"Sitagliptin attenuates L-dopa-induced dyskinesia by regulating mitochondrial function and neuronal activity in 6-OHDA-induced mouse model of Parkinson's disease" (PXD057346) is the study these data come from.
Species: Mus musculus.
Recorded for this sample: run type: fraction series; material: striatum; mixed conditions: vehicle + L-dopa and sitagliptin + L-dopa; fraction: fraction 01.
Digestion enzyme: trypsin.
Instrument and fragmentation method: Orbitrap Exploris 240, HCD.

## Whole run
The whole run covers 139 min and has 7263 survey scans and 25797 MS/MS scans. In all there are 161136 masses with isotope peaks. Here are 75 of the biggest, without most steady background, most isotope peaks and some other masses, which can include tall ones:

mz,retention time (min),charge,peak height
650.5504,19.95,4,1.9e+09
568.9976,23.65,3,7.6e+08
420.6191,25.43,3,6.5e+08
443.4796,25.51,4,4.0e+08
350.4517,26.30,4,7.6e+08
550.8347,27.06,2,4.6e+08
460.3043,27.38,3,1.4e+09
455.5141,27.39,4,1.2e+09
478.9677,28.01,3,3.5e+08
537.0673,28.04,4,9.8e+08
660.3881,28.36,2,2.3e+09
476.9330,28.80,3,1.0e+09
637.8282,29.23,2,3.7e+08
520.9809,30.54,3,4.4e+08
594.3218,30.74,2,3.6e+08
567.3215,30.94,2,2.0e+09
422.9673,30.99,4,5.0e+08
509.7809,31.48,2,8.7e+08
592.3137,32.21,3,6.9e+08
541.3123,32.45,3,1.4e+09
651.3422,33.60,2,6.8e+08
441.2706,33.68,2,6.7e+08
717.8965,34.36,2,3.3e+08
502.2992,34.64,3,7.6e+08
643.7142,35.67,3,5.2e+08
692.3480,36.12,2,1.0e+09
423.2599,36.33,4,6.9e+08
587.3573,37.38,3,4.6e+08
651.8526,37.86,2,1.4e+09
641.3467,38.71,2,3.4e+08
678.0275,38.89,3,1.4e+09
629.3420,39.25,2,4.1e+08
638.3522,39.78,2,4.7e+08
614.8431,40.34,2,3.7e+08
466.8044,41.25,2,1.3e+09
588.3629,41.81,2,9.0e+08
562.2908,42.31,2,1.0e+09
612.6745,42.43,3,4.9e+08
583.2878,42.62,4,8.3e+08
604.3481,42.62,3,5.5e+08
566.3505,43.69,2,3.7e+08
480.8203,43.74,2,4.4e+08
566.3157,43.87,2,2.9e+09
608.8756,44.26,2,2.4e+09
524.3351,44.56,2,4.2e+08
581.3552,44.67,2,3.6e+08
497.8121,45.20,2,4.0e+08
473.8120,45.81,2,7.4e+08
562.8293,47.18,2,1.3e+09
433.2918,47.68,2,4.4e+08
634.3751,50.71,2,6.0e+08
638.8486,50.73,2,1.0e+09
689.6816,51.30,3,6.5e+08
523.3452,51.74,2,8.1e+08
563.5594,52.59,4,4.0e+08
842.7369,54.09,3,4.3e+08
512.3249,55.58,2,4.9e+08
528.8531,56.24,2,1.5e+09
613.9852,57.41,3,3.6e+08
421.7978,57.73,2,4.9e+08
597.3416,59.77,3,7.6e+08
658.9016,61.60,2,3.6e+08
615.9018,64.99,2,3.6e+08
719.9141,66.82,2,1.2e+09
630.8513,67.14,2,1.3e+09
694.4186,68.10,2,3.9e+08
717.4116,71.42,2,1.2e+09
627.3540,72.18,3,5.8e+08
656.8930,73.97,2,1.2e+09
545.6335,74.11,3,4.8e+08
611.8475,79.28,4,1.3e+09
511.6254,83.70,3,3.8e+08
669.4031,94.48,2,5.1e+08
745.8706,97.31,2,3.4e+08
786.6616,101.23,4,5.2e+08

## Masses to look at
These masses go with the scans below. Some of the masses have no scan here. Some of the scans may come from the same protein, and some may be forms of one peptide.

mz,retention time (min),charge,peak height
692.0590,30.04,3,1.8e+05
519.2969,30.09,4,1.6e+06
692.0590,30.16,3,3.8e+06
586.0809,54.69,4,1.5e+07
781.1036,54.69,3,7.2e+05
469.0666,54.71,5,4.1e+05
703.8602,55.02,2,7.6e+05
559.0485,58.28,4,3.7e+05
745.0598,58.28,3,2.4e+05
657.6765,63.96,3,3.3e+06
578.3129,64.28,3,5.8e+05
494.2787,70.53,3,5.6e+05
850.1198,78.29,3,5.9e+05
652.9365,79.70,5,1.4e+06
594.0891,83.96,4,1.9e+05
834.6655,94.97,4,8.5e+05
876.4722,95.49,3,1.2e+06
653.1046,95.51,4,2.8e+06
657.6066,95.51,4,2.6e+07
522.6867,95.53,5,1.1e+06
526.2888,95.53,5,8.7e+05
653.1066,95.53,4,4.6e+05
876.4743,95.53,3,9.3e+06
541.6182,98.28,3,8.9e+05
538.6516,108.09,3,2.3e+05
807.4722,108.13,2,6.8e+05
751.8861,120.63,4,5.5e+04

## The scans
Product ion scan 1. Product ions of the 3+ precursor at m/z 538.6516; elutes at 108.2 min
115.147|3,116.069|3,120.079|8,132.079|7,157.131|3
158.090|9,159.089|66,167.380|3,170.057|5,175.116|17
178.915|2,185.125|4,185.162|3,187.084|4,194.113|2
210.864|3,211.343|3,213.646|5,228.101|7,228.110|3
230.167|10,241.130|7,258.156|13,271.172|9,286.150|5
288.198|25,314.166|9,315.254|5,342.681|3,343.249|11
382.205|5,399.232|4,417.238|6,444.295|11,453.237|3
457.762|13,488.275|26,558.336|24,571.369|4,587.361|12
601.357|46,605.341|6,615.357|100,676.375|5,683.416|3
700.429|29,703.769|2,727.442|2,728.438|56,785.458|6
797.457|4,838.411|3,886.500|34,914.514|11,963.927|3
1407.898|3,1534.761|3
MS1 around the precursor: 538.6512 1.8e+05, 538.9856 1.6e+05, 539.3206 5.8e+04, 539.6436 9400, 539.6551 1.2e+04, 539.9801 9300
Best match: (tmt)-LTNGIWVLAELR (almost certain, 99%)
From: AP-1 complex subunit beta-1 (Ap1b1, O35643)
Identified fragments:
157.13  int. LA-CO
158.09  y1-NH3
159.09  imm W
175.12  y1
185.13  int. LA
230.17  whole tag
258.16  int. WV-CO
271.17  y2-NH3
286.15  int. WV
288.20  y2
314.17  int. LAE
315.25  a1
343.25  b1
399.23  y3-H2O
417.24  y3
444.30  b2
488.28  y4
558.34  b3
587.36  a4
601.36  y5
615.36  b4
700.43  y6
728.44  b5
886.50  y7
914.51  b6

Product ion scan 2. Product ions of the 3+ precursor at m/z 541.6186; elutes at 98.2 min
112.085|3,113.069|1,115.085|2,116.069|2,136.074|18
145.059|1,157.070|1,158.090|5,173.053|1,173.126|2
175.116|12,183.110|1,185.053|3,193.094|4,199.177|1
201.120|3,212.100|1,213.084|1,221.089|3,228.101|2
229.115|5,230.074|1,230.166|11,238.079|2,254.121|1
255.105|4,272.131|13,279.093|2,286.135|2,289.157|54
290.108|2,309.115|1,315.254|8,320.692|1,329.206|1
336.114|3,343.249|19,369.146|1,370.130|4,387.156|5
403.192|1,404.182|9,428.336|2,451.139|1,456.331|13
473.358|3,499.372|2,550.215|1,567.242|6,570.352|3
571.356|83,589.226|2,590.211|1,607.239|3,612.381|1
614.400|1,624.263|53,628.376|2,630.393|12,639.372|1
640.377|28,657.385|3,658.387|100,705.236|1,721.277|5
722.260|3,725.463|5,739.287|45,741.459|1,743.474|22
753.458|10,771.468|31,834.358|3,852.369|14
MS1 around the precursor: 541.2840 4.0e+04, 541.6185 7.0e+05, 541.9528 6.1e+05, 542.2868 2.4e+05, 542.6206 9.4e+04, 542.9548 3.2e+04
Best match: (tmt)-ILDSLLDGYDNR (almost certain, 99%)
From: Gamma-aminobutyric acid receptor subunit alpha-4 (Gabra4, Q9D6F4)
Identified fragments:
112.09  imm R-NH3
136.07  imm Y
145.06  int. DG-CO
158.09  y1-NH3
173.05  int. DG
173.13  int. SL-CO
175.12  y1
183.11  int. SL-H2O
193.09  int. GY-CO
201.12  int. SL
221.09  int. GY
229.12  int. LD
230.07  int. DN
230.17  whole tag
272.13  y2-NH3
279.09  int. YD
286.14  int. LDG
289.16  y2
315.25  a1
336.11  int. DGY
343.25  b1
387.16  y3-NH3
404.18  y3
428.34  a2
451.14  int. DGYD
456.33  b2
550.22  y4-NH3
567.24  y4
571.36  b3
607.24  y5-NH3
624.26  y5
630.39  a4
640.38  b4-H2O
658.39  b4
721.28  y6-H2O
722.26  y6-NH3
739.29  y6
743.47  a5
753.46  b5-H2O
771.47  b5
834.36  y7-H2O
852.37  y7

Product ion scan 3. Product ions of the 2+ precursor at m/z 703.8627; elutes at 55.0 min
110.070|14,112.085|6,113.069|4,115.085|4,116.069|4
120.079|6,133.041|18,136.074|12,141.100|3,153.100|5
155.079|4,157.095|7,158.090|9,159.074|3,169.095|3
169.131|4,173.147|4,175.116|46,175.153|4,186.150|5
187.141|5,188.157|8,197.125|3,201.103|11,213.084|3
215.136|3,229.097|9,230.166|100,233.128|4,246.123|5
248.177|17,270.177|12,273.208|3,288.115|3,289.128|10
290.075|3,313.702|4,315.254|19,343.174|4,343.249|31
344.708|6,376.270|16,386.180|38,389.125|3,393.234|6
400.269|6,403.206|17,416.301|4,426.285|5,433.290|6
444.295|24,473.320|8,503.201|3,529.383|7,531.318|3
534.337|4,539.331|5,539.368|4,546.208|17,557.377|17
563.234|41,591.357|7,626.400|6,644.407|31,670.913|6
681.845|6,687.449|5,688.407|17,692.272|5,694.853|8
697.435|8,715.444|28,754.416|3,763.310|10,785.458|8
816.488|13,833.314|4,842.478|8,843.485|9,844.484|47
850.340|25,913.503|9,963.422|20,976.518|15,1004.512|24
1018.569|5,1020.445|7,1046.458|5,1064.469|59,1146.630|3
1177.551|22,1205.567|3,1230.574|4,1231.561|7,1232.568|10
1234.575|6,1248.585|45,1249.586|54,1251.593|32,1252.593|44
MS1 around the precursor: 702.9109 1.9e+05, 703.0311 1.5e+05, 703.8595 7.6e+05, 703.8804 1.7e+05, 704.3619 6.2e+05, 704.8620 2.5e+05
Best match: (tmt)-LTISAEC(cam)PMR (almost certain, 99%)
From: Gamma-aminobutyric acid receptor subunit alpha-4 (Gabra4, Q9D6F4)
Identified fragments:
112.09  imm R-NH3
133.04  imm C(cam)
158.09  y1-NH3
159.07  int. SA
175.12  y1
187.14  int. TI-CO
197.13  int. TI-H2O
201.10  int. PM-CO
215.14  int. TI
229.10  int. PM
230.17  whole tag
288.12  int. SAE
289.13  y2-NH3
290.08  int. EC(cam)
315.25  a1
343.25  b1
386.18  y3-NH3
389.13  int. C(cam)PM
403.21  y3
416.30  a2
426.29  b2-H2O
444.30  b2
529.38  a3
539.37  b3-H2O
546.21  y4-NH3
557.38  b3
563.23  y4
626.40  b4-H2O
644.41  b4
687.45  a5
692.27  y5
694.85  prec-H2O 2+
697.44  b5-H2O
715.44  b5
763.31  y6
816.49  a6
833.31  y7-NH3
844.48  b6
850.34  y7
963.42  y8
976.52  a7
1004.51  b7
1046.46  y9-H2O
1064.47  y9

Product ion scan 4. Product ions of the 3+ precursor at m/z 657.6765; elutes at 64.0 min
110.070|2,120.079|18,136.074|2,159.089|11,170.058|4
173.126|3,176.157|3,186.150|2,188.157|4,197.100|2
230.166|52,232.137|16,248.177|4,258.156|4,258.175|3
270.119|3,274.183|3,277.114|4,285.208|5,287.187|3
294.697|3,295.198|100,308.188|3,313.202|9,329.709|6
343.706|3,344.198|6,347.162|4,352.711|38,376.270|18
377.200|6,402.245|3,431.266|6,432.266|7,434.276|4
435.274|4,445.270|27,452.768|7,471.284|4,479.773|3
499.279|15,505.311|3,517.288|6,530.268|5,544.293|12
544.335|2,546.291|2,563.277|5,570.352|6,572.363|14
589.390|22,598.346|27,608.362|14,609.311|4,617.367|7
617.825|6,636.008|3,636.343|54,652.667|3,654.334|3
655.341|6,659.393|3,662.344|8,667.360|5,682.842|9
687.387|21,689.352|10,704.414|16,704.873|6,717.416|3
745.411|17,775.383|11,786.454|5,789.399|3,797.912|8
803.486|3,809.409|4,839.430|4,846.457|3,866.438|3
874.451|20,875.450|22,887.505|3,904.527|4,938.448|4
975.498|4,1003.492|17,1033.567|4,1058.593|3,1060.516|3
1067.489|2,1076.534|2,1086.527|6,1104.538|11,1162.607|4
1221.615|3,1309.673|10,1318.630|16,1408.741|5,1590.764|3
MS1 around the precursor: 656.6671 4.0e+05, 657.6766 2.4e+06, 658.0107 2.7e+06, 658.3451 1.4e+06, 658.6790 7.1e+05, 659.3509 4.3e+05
Best match: (tmt)-M(ox)WVFEETVN(deam)GRK(tmt) (almost certain, 99%)
From: Glycerol-3-phosphate dehydrogenase 1-like protein (Gpd1l, Q3ULJ0)
Identified fragments:
120.08  imm F
159.09  imm W
230.17  whole tag
258.18  y2-NH3 2+
277.11  int. FE
295.20  y3 2+
344.20  y4-NH3 2+
352.71  y4 2+
376.27  y1
377.20  b1
402.25  y5 2+
452.77  y6 2+
499.28  b2-CH4SO
517.29  y7 2+
563.28  b2
572.36  y3-NH3
589.39  y3
598.35  b3-CH4SO
636.34  prec-CH4SO 3+
655.34  y9 2+
662.34  b3
687.39  y4-NH3
704.41  y4
704.87  y10 2+
745.41  b4-CH4SO
786.45  y5-NH3
789.40  y11-NH3 2+
797.91  y11 2+
803.49  y5
809.41  b4
874.45  b5-CH4SO
875.45  b5-CH4SO isotope
887.51  y6-NH3
904.53  y6
938.45  b5
1003.49  b6-CH4SO
1033.57  y7
1067.49  b6
1104.54  b7-CH4SO
1162.61  y8
1309.67  y9
1318.63  b9-CH4SO
1408.74  y10

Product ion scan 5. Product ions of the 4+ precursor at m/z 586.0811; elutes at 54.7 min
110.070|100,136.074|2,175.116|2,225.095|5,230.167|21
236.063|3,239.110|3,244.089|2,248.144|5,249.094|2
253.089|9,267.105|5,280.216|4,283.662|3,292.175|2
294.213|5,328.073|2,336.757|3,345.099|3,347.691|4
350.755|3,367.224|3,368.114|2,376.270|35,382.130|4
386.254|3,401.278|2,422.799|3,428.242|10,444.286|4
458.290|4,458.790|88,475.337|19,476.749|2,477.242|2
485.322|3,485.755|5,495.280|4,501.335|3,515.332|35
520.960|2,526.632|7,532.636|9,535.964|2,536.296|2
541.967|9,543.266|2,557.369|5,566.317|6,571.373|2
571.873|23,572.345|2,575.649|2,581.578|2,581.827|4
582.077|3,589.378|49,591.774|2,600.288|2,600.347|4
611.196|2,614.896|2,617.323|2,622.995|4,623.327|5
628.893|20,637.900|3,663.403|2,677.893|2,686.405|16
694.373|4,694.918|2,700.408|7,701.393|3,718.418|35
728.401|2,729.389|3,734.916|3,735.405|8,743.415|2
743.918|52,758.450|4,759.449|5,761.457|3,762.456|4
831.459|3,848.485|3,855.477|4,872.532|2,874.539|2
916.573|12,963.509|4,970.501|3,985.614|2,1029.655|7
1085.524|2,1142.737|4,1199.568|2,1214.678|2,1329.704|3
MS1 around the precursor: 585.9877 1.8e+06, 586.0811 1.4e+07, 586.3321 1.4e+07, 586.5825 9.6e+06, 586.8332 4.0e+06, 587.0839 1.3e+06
Best match: (tmt)-K(tmt)LTDIINN(deam)DHENVK(tmt) (almost certain, 99%)
From: Glycerol-3-phosphate dehydrogenase 1-like protein (Gpd1l, Q3ULJ0)
Identified fragments:
110.07  imm H
225.10  int. DH-CO
230.17  whole tag
239.11  int. HE-CO
244.09  int. EN
249.09  int. HE-H2O
253.09  int. DH
267.11  int. HE
294.21  b1 2+
345.10  int. NN(deam)D
350.76  b2 2+
368.11  int. N(deam)DH
376.27  y1
382.13  int. DHE
401.28  b3 2+
428.24  y5 2+
458.79  b4 2+
475.34  y2
476.75  y6-H2O 2+
477.24  y6-NH3 2+
485.76  y6 2+
515.33  b5 2+
541.97  b10 3+
543.27  y7 2+
571.87  b6 2+
581.58  prec-H2O 4+
581.83  prec-NH3 4+
582.08  prec-NH3 4+ isotope
589.38  y3
591.77  y8-NH3 2+
600.29  y8 2+
623.00  b12 3+
623.33  b12 3+ isotope
628.89  b7 2+
677.89  b8-NH3 2+
686.41  b8 2+
700.41  y4-H2O
701.39  y4-NH3
718.42  y4
734.92  b9-H2O 2+
735.41  b9-NH3 2+
743.92  b9 2+
855.48  y5
916.57  b4
970.50  y6
1029.66  b5
1085.52  y7
1142.74  b6
1199.57  y8

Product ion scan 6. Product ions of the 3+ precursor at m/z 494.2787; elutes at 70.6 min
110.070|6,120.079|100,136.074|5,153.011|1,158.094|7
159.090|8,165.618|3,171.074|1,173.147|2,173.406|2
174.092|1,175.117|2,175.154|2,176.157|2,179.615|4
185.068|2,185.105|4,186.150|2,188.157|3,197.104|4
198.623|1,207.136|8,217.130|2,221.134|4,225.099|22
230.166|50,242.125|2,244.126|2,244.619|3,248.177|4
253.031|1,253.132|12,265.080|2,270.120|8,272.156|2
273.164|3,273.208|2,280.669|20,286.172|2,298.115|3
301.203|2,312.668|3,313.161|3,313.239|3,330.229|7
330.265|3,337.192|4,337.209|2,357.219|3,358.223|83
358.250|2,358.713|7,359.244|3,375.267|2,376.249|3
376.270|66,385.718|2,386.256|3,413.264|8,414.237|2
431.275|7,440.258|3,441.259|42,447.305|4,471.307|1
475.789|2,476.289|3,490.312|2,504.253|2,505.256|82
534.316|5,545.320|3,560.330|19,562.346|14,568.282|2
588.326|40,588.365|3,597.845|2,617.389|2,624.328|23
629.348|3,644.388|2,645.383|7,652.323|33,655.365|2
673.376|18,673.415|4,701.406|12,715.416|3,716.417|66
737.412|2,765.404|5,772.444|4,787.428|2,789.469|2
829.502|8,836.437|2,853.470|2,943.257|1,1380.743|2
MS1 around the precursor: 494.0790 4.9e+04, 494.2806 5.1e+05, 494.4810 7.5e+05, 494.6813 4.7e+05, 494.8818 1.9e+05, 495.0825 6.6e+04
Best match: (tmt)-QM(ox)FLAT(-h2o)WK(tmt) (highly likely, 90%)
From: AP-1 complex subunit beta-1 (Ap1b1, O35643)
Identified fragments:
120.08  imm F
159.09  imm W
230.17  whole tag
242.13  int. T(-h2o)W-CO
270.12  int. T(-h2o)W
273.16  y2-NH3 2+
330.23  a1
358.22  b1
358.71  y4 2+
359.24  y1-NH3
376.27  y1
441.26  b2-CH4SO
505.26  b2
545.32  y2-NH3
562.35  y2
588.33  b3-CH4SO
624.33  a3
645.38  y3
652.32  b3
701.41  b4-CH4SO
716.42  y4
737.41  a4
765.40  b4
772.44  b5-CH4SO
829.50  y5
836.44  b5

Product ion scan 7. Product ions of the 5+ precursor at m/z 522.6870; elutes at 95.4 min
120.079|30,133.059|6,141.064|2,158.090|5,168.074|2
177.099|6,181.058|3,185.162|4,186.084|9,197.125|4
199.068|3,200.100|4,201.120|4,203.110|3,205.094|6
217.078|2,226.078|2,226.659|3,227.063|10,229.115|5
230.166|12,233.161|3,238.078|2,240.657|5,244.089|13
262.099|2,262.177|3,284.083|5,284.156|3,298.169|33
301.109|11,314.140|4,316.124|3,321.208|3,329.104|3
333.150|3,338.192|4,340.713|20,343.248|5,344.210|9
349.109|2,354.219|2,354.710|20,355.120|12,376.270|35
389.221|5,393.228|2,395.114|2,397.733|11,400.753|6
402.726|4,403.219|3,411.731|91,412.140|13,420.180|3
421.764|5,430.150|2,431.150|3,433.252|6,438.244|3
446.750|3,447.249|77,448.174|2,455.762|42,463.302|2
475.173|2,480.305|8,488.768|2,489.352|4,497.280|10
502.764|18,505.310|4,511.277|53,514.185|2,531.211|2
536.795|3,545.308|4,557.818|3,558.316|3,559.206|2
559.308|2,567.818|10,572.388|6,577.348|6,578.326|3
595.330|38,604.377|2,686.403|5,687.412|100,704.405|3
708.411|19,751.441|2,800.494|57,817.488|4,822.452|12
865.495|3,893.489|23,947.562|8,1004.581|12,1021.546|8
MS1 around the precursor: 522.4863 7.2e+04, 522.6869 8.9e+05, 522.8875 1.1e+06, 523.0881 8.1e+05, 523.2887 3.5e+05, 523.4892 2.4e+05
Best match: (tmt)-LHDINAQLVEDQGFLDT(-h2o)LK(tmt) (highly likely, 85%) or (tmt)-LHDINAQLVEDQGFLD(-h2o)TLK(tmt) (less likely, 5%)
From: AP-1 complex subunit beta-1 (Ap1b1, O35643)
Identified fragments for the first candidate:
120.08  imm F
158.09  int. NA-CO
177.10  int. GF-CO
181.06  int. DT(-h2o)-H2O
186.08  int. NA
197.13  int. T(-h2o)L
199.07  int. DT(-h2o)
200.10  int. AQ
201.12  int. DI-CO
205.09  int. GF
229.12  int. DI
230.17  whole tag
240.66  b2 2+
244.09  int. DQ
298.17  b3 2+
301.11  int. DQG
314.14  int. NAQ
333.15  int. QGF
343.25  b1
344.21  y4 2+
354.71  b4 2+
376.27  y1
400.75  y5 2+
402.73  b5-H2O 2+
403.22  b5-NH3 2+
411.73  b5 2+
430.15  int. EDQG
438.24  b6-H2O 2+
447.25  b6 2+
448.17  int. DQGF
480.31  b2
489.35  y2
502.76  b7-NH3 2+
511.28  b7 2+
557.82  y8-H2O 2+
558.32  y8-H2O 2+ isotope
559.31  b8-NH3 2+
567.82  b8 2+
572.39  y3
595.33  b3
687.41  y4
708.41  b4
800.49  y5
822.45  b5
865.50  a6
893.49  b6
947.56  y6
1004.58  y7
1021.55  b7

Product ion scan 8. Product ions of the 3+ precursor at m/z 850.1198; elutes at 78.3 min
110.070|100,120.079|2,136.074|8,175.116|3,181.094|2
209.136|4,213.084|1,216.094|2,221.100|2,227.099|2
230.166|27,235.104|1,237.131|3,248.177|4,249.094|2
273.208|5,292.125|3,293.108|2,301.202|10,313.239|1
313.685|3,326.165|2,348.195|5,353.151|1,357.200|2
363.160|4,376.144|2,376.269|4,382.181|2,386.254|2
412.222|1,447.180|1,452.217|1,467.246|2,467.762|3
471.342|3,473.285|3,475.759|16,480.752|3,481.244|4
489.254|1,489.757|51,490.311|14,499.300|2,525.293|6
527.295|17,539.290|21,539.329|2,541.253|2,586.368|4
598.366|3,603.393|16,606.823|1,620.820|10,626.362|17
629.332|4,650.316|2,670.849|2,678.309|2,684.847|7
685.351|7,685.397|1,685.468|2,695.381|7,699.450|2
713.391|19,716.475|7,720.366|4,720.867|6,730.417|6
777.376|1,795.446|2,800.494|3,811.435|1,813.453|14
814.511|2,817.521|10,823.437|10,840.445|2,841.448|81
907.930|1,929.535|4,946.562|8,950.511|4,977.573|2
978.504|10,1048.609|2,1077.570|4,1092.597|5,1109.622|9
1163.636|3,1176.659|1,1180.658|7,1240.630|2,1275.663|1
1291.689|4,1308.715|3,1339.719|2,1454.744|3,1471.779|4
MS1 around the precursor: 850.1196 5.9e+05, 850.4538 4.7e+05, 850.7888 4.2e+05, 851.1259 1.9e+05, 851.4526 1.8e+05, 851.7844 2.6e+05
Best match: (tmt)-APEVSQHVYQAYETILK(tmt)N (almost certain, 99%)
From: AP-1 complex subunit beta-1 (Ap1b1, O35643)
Identified fragments:
110.07  imm H
136.07  imm Y
209.14  int. HV-CO
216.09  int. SQ
227.10  int. PE
230.17  whole tag
235.10  int. AY
237.13  int. HV
273.21  a1
292.13  int. YQ
293.11  int. YE
301.20  b1
326.17  int. PEV
353.15  int. SQH
363.16  int. YQA
452.22  int. VSQH
471.34  int. LK(tmt)
473.29  y2-NH3
480.75  b7-H2O 2+
481.24  b7-NH3 2+
489.76  b7 2+
490.31  y2
499.30  a3
527.30  b3
539.29  b8 2+
541.25  int. PEVSQ
586.37  y3-NH3
598.37  a4
603.39  y3
620.82  b9 2+
626.36  b4
678.31  int. PEVSQH
684.85  b10 2+
685.35  b10 2+ isotope
685.40  a5
685.47  int. TILK(tmt)
695.38  b5-H2O
699.45  y4-NH3
713.39  b5
716.48  y4
720.37  b11 2+
720.87  b11 2+ isotope
800.49  y5-NH3
813.45  a6
817.52  y5
823.44  b6-H2O
841.45  b6
907.93  b14-H2O 2+
929.54  y6-NH3
946.56  y6
950.51  a7
978.50  b7
1077.57  b8
1092.60  y7-NH3
1109.62  y7
1163.64  y8-NH3
1180.66  y8
1240.63  b9
1291.69  y9-NH3
1308.72  y9
1454.74  y10-NH3
1471.78  y10

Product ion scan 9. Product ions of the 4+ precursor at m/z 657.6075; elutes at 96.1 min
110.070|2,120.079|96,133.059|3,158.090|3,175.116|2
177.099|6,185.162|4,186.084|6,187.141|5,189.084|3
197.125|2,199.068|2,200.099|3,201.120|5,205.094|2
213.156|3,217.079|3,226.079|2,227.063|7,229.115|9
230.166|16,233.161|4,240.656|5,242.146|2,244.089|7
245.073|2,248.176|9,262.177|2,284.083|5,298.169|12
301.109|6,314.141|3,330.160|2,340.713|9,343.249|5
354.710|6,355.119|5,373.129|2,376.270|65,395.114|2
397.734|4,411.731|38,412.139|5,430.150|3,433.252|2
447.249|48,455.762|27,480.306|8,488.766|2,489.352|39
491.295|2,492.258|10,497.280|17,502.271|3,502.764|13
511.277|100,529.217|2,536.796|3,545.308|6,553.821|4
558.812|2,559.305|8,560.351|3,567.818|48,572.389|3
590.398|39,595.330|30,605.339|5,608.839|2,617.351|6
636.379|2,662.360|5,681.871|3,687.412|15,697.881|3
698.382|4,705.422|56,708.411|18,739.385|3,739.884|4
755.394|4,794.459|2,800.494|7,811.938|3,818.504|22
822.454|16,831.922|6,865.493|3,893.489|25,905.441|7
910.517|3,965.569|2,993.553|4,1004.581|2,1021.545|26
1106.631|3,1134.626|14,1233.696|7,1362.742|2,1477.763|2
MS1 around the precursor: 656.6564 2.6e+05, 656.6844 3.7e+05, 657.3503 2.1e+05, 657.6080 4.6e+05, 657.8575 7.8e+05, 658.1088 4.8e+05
Compared with scan 7, this peptide measures about 18.00 Da heavier. The peaks in common include scan 7's b5 2+, b6, b6 2+, b7, b7 2+, b8 2+, y1 and y2. Moved by the same mass: scan 7's y3 to 590.40, y4 to 705.42, y5 to 818.50, y6 to 965.57.
Best match: (tmt)-LHDINAQLVEDQGFLDTLK(tmt) (almost certain, 99%)
From: AP-1 complex subunit beta-1 (Ap1b1, O35643)
Identified fragments:
110.07  imm H
120.08  imm F
158.09  int. NA-CO
177.10  int. GF-CO
185.16  int. LV-CO
186.08  int. NA
189.08  int. DT-CO
199.07  int. DT-H2O
200.10  int. AQ
201.12  int. DI-CO
205.09  int. GF
213.16  int. LV
217.08  int. DT
227.06  int. ED-H2O
229.12  int. DI
230.17  whole tag
240.66  b2 2+
242.15  int. QL
244.09  int. DQ
245.07  int. ED
298.17  b3 2+
301.11  int. DQG
314.14  int. NAQ
330.16  int. LDT
343.25  b1
354.71  b4 2+
355.12  int. EDQ-H2O
373.13  int. EDQ
376.27  y1
411.73  b5 2+
430.15  int. EDQG
447.25  b6 2+
480.31  b2
489.35  y2
502.27  b7-H2O 2+
502.76  b7-NH3 2+
511.28  b7 2+
558.81  b8-H2O 2+
559.31  b8-NH3 2+
567.82  b8 2+
572.39  y3-H2O
590.40  y3
595.33  b3
608.84  b9-NH3 2+
617.35  b9 2+
681.87  b10 2+
687.41  y4-H2O
705.42  y4
708.41  b4
739.39  b11 2+
739.88  b11 2+ isotope
794.46  a5
800.49  y5-H2O
818.50  y5
822.45  b5
831.92  b13 2+
865.49  a6
893.49  b6
965.57  y6
993.55  a7
1004.58  y7-H2O
1021.55  b7
1106.63  a8
1134.63  b8
1233.70  b9
1362.74  b10
1477.76  b11

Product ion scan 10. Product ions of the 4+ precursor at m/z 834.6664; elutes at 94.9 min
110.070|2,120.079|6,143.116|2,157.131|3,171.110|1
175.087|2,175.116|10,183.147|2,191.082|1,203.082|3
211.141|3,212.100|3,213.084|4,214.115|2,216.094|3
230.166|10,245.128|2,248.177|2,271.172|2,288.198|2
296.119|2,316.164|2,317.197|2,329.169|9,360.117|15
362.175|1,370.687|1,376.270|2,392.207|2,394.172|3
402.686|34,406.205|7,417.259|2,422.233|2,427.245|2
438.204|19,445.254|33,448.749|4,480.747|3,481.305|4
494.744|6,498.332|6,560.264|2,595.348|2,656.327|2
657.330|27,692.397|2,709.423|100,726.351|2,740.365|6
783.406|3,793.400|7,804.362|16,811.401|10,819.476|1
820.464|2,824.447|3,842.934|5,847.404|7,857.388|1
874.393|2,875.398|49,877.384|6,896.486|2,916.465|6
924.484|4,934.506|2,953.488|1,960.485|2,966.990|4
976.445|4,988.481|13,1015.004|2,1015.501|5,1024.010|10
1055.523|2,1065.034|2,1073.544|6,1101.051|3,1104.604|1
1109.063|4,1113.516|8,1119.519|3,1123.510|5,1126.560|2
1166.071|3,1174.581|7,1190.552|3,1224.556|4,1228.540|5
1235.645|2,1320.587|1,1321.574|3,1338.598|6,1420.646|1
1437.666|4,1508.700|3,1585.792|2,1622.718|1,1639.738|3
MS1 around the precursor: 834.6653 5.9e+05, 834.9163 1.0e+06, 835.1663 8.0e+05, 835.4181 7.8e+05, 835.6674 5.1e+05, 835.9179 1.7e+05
Best match: (tmt)-SQPDM(ox)AIMAVNTFVK(tmt)DC(cam)EDPNPLIR (almost certain, 99%)
From: AP-1 complex subunit beta-1 (Ap1b1, O35643)
Identified fragments:
120.08  imm F
143.12  int. AV-CO
171.11  int. AV
175.09  int. MA-CO
175.12  y1
183.15  int. PL-CO
203.08  int. MA
211.14  int. PL
212.10  int. PN
213.08  int. PD
214.12  int. VN
216.09  int. NT
230.17  whole tag
245.13  int. IM
271.17  y2-NH3
288.20  y2
316.16  int. AIM
317.20  b1
360.12  int. PDM(ox)
417.26  a2
422.23  int. PNPL
427.25  b2-H2O
445.25  b2
481.31  y4-NH3
498.33  y4
595.35  y5-NH3
657.33  b4
692.40  y6-NH3
709.42  y6
740.37  b5-CH4SO
793.40  y11 2+
804.36  b5
811.40  b6-CH4SO
824.45  y7
842.93  y12 2+
847.40  a6
857.39  b6-H2O
875.40  b6
916.47  y13 2+
924.48  b7-CH4SO
953.49  y8
960.49  a7
966.99  y14 2+
988.48  b7
1015.00  y15-H2O 2+
1015.50  y15-NH3 2+
1024.01  y15 2+
1055.52  b8-CH4SO
1065.03  y16-NH3 2+
1073.54  y16 2+
1109.06  y17 2+
1113.52  y9
1119.52  b8
1126.56  b9-CH4SO
1166.07  y18-NH3 2+
1174.58  y18 2+
1190.55  b9
1228.54  y10
1585.79  y11

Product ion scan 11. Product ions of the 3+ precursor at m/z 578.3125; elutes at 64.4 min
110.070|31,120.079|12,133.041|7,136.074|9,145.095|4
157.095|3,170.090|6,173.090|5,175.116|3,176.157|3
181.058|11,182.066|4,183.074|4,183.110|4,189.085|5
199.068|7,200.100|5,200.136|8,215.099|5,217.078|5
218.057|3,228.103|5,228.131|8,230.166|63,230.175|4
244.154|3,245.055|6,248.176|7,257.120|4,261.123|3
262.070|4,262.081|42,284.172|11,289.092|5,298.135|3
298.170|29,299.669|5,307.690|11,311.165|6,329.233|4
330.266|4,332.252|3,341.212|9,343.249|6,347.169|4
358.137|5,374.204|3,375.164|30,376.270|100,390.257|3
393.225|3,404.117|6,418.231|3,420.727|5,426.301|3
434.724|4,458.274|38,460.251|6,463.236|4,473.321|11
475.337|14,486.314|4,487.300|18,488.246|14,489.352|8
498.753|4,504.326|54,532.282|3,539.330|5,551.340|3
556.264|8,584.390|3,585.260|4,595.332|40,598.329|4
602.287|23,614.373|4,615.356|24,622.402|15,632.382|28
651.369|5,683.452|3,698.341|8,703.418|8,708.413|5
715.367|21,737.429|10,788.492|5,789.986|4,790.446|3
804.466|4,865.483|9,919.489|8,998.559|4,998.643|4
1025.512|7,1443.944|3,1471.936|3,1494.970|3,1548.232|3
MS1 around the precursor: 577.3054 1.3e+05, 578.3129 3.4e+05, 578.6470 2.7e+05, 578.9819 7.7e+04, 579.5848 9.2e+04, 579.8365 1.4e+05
Best match: (tmt)-LN(deam)HLC(cam)GADFVK(tmt) (almost certain, 99%)
From: Phosphoacetylglucosamine mutase (Pgm3, Q9CYR6)
Identified fragments:
110.07  imm H
120.08  imm F
133.04  imm C(cam)
230.17  whole tag
289.09  int. C(cam)GA
298.17  b3 2+
343.25  b1
376.27  y1
404.12  int. C(cam)GAD
434.72  b5 2+
458.27  b2
463.24  b6 2+
475.34  y2
498.75  b7 2+
556.26  b8 2+
595.33  b3
622.40  y3
708.41  b4
737.43  y4
865.48  y6
1025.51  y7

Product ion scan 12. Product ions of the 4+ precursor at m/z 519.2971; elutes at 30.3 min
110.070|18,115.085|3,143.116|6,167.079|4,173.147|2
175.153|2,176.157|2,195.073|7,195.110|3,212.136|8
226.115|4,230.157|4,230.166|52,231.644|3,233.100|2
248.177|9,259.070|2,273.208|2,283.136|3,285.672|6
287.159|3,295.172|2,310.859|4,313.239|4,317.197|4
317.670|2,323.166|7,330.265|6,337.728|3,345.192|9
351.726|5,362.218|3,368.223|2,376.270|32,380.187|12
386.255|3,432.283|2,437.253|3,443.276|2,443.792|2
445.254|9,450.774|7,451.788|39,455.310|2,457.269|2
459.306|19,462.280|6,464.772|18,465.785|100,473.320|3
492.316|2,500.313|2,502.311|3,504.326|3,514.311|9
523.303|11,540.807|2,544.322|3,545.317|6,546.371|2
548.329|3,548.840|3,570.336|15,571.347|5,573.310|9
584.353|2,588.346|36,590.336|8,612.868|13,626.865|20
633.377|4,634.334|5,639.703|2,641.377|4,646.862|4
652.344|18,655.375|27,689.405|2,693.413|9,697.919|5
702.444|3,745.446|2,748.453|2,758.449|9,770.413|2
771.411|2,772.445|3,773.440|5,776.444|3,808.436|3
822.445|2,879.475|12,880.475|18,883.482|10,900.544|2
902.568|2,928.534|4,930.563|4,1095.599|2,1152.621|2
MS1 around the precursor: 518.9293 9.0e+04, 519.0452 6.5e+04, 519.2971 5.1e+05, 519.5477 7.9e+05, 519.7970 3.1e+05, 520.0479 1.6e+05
Best match: (tmt)-SQQK(tmt)PPQGIEM(ox)K(tmt) (almost certain, 99%)
From: Phosphoacetylglucosamine mutase (Pgm3, Q9CYR6)
Identified fragments:
230.17  whole tag
283.14  int. PQG
317.20  b1
317.67  y3-H2O 2+
323.17  int. PPQ
376.27  y1
380.19  int. PPQG
445.25  b2
457.27  b4-NH3 2+
459.31  y2-CH4SO
465.79  b4 2+
514.31  b5 2+
523.30  y2
545.32  a3
573.31  b3
588.35  y3-CH4SO
626.87  b7 2+
634.33  y3-H2O
646.86  b8-NH3 2+
652.34  y3
655.38  b8 2+
758.45  y5-CH4SO
776.44  b10 2+
822.45  y5
902.57  a4
930.56  b4

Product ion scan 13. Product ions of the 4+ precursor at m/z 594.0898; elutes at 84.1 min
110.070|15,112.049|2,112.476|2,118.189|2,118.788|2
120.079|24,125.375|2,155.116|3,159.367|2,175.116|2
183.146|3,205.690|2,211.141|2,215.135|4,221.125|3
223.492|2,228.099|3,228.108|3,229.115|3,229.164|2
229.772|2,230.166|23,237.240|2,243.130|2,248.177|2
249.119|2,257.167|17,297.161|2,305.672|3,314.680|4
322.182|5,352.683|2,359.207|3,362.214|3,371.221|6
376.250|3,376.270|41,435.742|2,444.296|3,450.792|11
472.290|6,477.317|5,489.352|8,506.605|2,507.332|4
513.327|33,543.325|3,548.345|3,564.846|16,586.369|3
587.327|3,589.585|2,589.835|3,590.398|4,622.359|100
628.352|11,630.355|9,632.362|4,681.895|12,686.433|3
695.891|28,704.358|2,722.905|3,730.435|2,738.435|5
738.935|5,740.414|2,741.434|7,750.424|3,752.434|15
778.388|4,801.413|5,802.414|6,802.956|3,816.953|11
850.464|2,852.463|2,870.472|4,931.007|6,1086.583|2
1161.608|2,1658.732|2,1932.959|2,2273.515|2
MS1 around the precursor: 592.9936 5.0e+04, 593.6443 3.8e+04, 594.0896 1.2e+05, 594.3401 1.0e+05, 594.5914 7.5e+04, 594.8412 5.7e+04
Best match: (tmt)-EIAK(tmt)LDDFLELN(deam)HK(tmt) (almost certain, 99%)
From: Ubiquitin-like domain-containing CTD phosphatase 1 (Ublcp1, Q8BGR9)
Identified fragments:
110.07  imm H
120.08  imm F
215.14  int. LE-CO
229.12  int. LD
230.17  whole tag
243.13  int. LE
257.17  y2 2+
314.68  y3 2+
359.21  b1
371.22  y4 2+
376.27  y1
435.74  y5 2+
444.30  a2
450.79  b4 2+
472.29  b2
507.33  b5 2+
513.33  y2
543.33  b3
564.85  b6 2+
586.37  int. K(tmt)LD
589.59  prec-H2O 4+
589.84  prec-NH3 4+
622.36  b7 2+
628.35  y3
695.89  b8 2+
741.43  y4
752.43  b9 2+
816.95  b10 2+
852.46  y5-H2O
870.47  y5
931.01  b12 2+

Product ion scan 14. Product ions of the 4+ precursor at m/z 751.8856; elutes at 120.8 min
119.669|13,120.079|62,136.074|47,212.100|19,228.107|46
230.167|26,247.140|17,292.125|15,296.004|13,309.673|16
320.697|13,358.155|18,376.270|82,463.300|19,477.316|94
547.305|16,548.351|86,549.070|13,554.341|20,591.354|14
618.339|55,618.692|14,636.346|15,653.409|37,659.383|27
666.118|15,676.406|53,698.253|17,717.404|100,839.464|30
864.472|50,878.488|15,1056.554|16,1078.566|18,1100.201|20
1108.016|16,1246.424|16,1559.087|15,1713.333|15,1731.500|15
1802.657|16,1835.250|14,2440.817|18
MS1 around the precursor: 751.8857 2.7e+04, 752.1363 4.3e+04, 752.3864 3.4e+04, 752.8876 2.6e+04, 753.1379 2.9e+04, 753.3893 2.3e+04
Best match: (tmt)-AM(ox)VAVFVDNTSSEVLDELYQATK(tmt) (highly likely, 90%)
From: Tumor necrosis factor alpha-induced protein 8-like protein 1 (Tnfaip8l1, Q8K288)
Identified fragments:
120.08  imm F
136.07  imm Y
230.17  whole tag
247.14  int. VF
292.13  int. YQ
358.16  int. LDE
376.27  y1
477.32  y2
547.31  b3
548.35  y3
554.34  b4-CH4SO
618.34  b4
653.41  b5-CH4SO
659.38  y4-NH3
676.41  y4
717.40  b5
839.46  y5
864.47  b6
1078.57  b8

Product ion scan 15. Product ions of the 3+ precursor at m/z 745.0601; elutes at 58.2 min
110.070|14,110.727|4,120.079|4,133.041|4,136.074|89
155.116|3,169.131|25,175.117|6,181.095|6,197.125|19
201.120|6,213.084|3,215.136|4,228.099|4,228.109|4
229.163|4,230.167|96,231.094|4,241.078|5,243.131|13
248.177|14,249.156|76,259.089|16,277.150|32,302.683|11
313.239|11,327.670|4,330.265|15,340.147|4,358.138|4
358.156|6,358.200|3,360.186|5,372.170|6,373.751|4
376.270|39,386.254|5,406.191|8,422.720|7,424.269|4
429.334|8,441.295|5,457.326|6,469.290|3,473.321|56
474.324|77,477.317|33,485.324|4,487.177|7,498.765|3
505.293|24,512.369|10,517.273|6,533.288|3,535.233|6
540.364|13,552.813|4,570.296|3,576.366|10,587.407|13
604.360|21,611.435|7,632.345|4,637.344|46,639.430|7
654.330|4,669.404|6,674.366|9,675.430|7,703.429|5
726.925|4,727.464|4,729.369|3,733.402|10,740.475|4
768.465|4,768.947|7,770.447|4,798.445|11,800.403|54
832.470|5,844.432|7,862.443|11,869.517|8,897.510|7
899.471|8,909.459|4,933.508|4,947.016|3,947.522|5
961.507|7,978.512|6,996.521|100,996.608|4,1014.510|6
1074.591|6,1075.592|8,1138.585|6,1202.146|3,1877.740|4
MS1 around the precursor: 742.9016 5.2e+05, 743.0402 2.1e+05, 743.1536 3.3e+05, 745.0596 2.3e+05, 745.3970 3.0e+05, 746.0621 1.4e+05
Best match: YLEEVM(ox)K(tmt)VPVYC(cam)TK(tmt) (almost certain, 99%)
From: Phosphoacetylglucosamine mutase (Pgm3, Q9CYR6)
Identified fragments:
133.04  imm C(cam)
136.07  imm Y
230.17  whole tag
249.16  a2
277.15  b2
340.15  int. EEV-H2O
358.16  int. EEV
360.19  int. PVY
372.17  int. LEE
376.27  y1
406.19  b3
477.32  y2
498.77  y6 2+
535.23  b4
604.36  int. VM(ox)K(tmt)
637.34  y3
703.43  int. VM(ox)K(tmt)V
726.93  y8 2+
733.40  int. EVM(ox)K(tmt)
800.40  y4
899.47  y5
978.51  y6-H2O
996.52  y6
1074.59  b7-CH4SO
1075.59  b7-CH4SO isotope
1138.59  b7

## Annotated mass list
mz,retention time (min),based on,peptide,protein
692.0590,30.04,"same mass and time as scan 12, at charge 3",(tmt)-SQQK(tmt)PPQGIEM(ox)K(tmt),Pgm3
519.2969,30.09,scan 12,(tmt)-SQQK(tmt)PPQGIEM(ox)K(tmt),Pgm3
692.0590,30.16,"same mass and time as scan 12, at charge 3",(tmt)-SQQK(tmt)PPQGIEM(ox)K(tmt),Pgm3
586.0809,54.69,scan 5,(tmt)-K(tmt)LTDIINN(deam)DHENVK(tmt),Gpd1l
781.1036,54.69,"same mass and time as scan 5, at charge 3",(tmt)-K(tmt)LTDIINN(deam)DHENVK(tmt),Gpd1l
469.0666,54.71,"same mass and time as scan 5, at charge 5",(tmt)-K(tmt)LTDIINN(deam)DHENVK(tmt),Gpd1l
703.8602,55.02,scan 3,(tmt)-LTISAEC(cam)PMR,Gabra4
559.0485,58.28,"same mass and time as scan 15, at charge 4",YLEEVM(ox)K(tmt)VPVYC(cam)TK(tmt),Pgm3
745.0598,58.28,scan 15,YLEEVM(ox)K(tmt)VPVYC(cam)TK(tmt),Pgm3
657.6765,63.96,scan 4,(tmt)-M(ox)WVFEETVN(deam)GRK(tmt),Gpd1l
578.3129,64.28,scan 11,(tmt)-LN(deam)HLC(cam)GADFVK(tmt),Pgm3
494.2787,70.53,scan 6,(tmt)-QM(ox)FLAT(-h2o)WK(tmt),Ap1b1
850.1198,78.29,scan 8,(tmt)-APEVSQHVYQAYETILK(tmt)N,Ap1b1
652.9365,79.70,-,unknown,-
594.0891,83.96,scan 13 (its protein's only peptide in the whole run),(tmt)-EIAK(tmt)LDDFLELN(deam)HK(tmt),Ublcp1 (rests on one peptide)
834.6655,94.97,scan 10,(tmt)-SQPDM(ox)AIMAVNTFVK(tmt)DC(cam)EDPNPLIR,Ap1b1
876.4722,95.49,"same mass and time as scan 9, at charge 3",(tmt)-LHDINAQLVEDQGFLDTLK(tmt),Ap1b1
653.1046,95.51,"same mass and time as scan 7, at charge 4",(tmt)-LHDINAQLVEDQGFLDT(-h2o)LK(tmt) (site uncertain),Ap1b1
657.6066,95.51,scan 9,(tmt)-LHDINAQLVEDQGFLDTLK(tmt),Ap1b1
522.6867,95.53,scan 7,(tmt)-LHDINAQLVEDQGFLDT(-h2o)LK(tmt) (site uncertain),Ap1b1
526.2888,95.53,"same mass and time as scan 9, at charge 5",(tmt)-LHDINAQLVEDQGFLDTLK(tmt),Ap1b1
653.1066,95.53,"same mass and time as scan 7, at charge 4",(tmt)-LHDINAQLVEDQGFLDT(-h2o)LK(tmt) (site uncertain),Ap1b1
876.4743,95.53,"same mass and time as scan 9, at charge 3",(tmt)-LHDINAQLVEDQGFLDTLK(tmt),Ap1b1
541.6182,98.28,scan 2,(tmt)-ILDSLLDGYDNR,Gabra4
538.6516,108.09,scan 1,(tmt)-LTNGIWVLAELR,Ap1b1
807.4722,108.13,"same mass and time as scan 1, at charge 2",(tmt)-LTNGIWVLAELR,Ap1b1
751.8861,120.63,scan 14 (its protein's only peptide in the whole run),(tmt)-AM(ox)VAVFVDNTSSEVLDELYQATK(tmt),Tnfaip8l1 (rests on one peptide)

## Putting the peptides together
- Scans 1, 6, 7, 8, 9 and 10: 5 peptides of AP-1 complex subunit beta-1 (Ap1b1, O35643). These scans cover residues 79-103, 148-166, 841-848, 899-910 and 926-943 of its 943 residues.
- Scans 2 and 3: 2 peptides of Gamma-aminobutyric acid receptor subunit alpha-4 (Gabra4, Q9D6F4). These scans cover residues 51-62 and 166-175 of its 552 residues.
- Scans 4 and 5: 2 peptides of Glycerol-3-phosphate dehydrogenase 1-like protein (Gpd1l, Q3ULJ0). These scans cover residues 40-64 of its 351 residues.
- Scans 11, 12 and 15: 3 peptides of Phosphoacetylglucosamine mutase (Pgm3, Q9CYR6). These scans cover residues 245-267 and 337-350 of its 542 residues.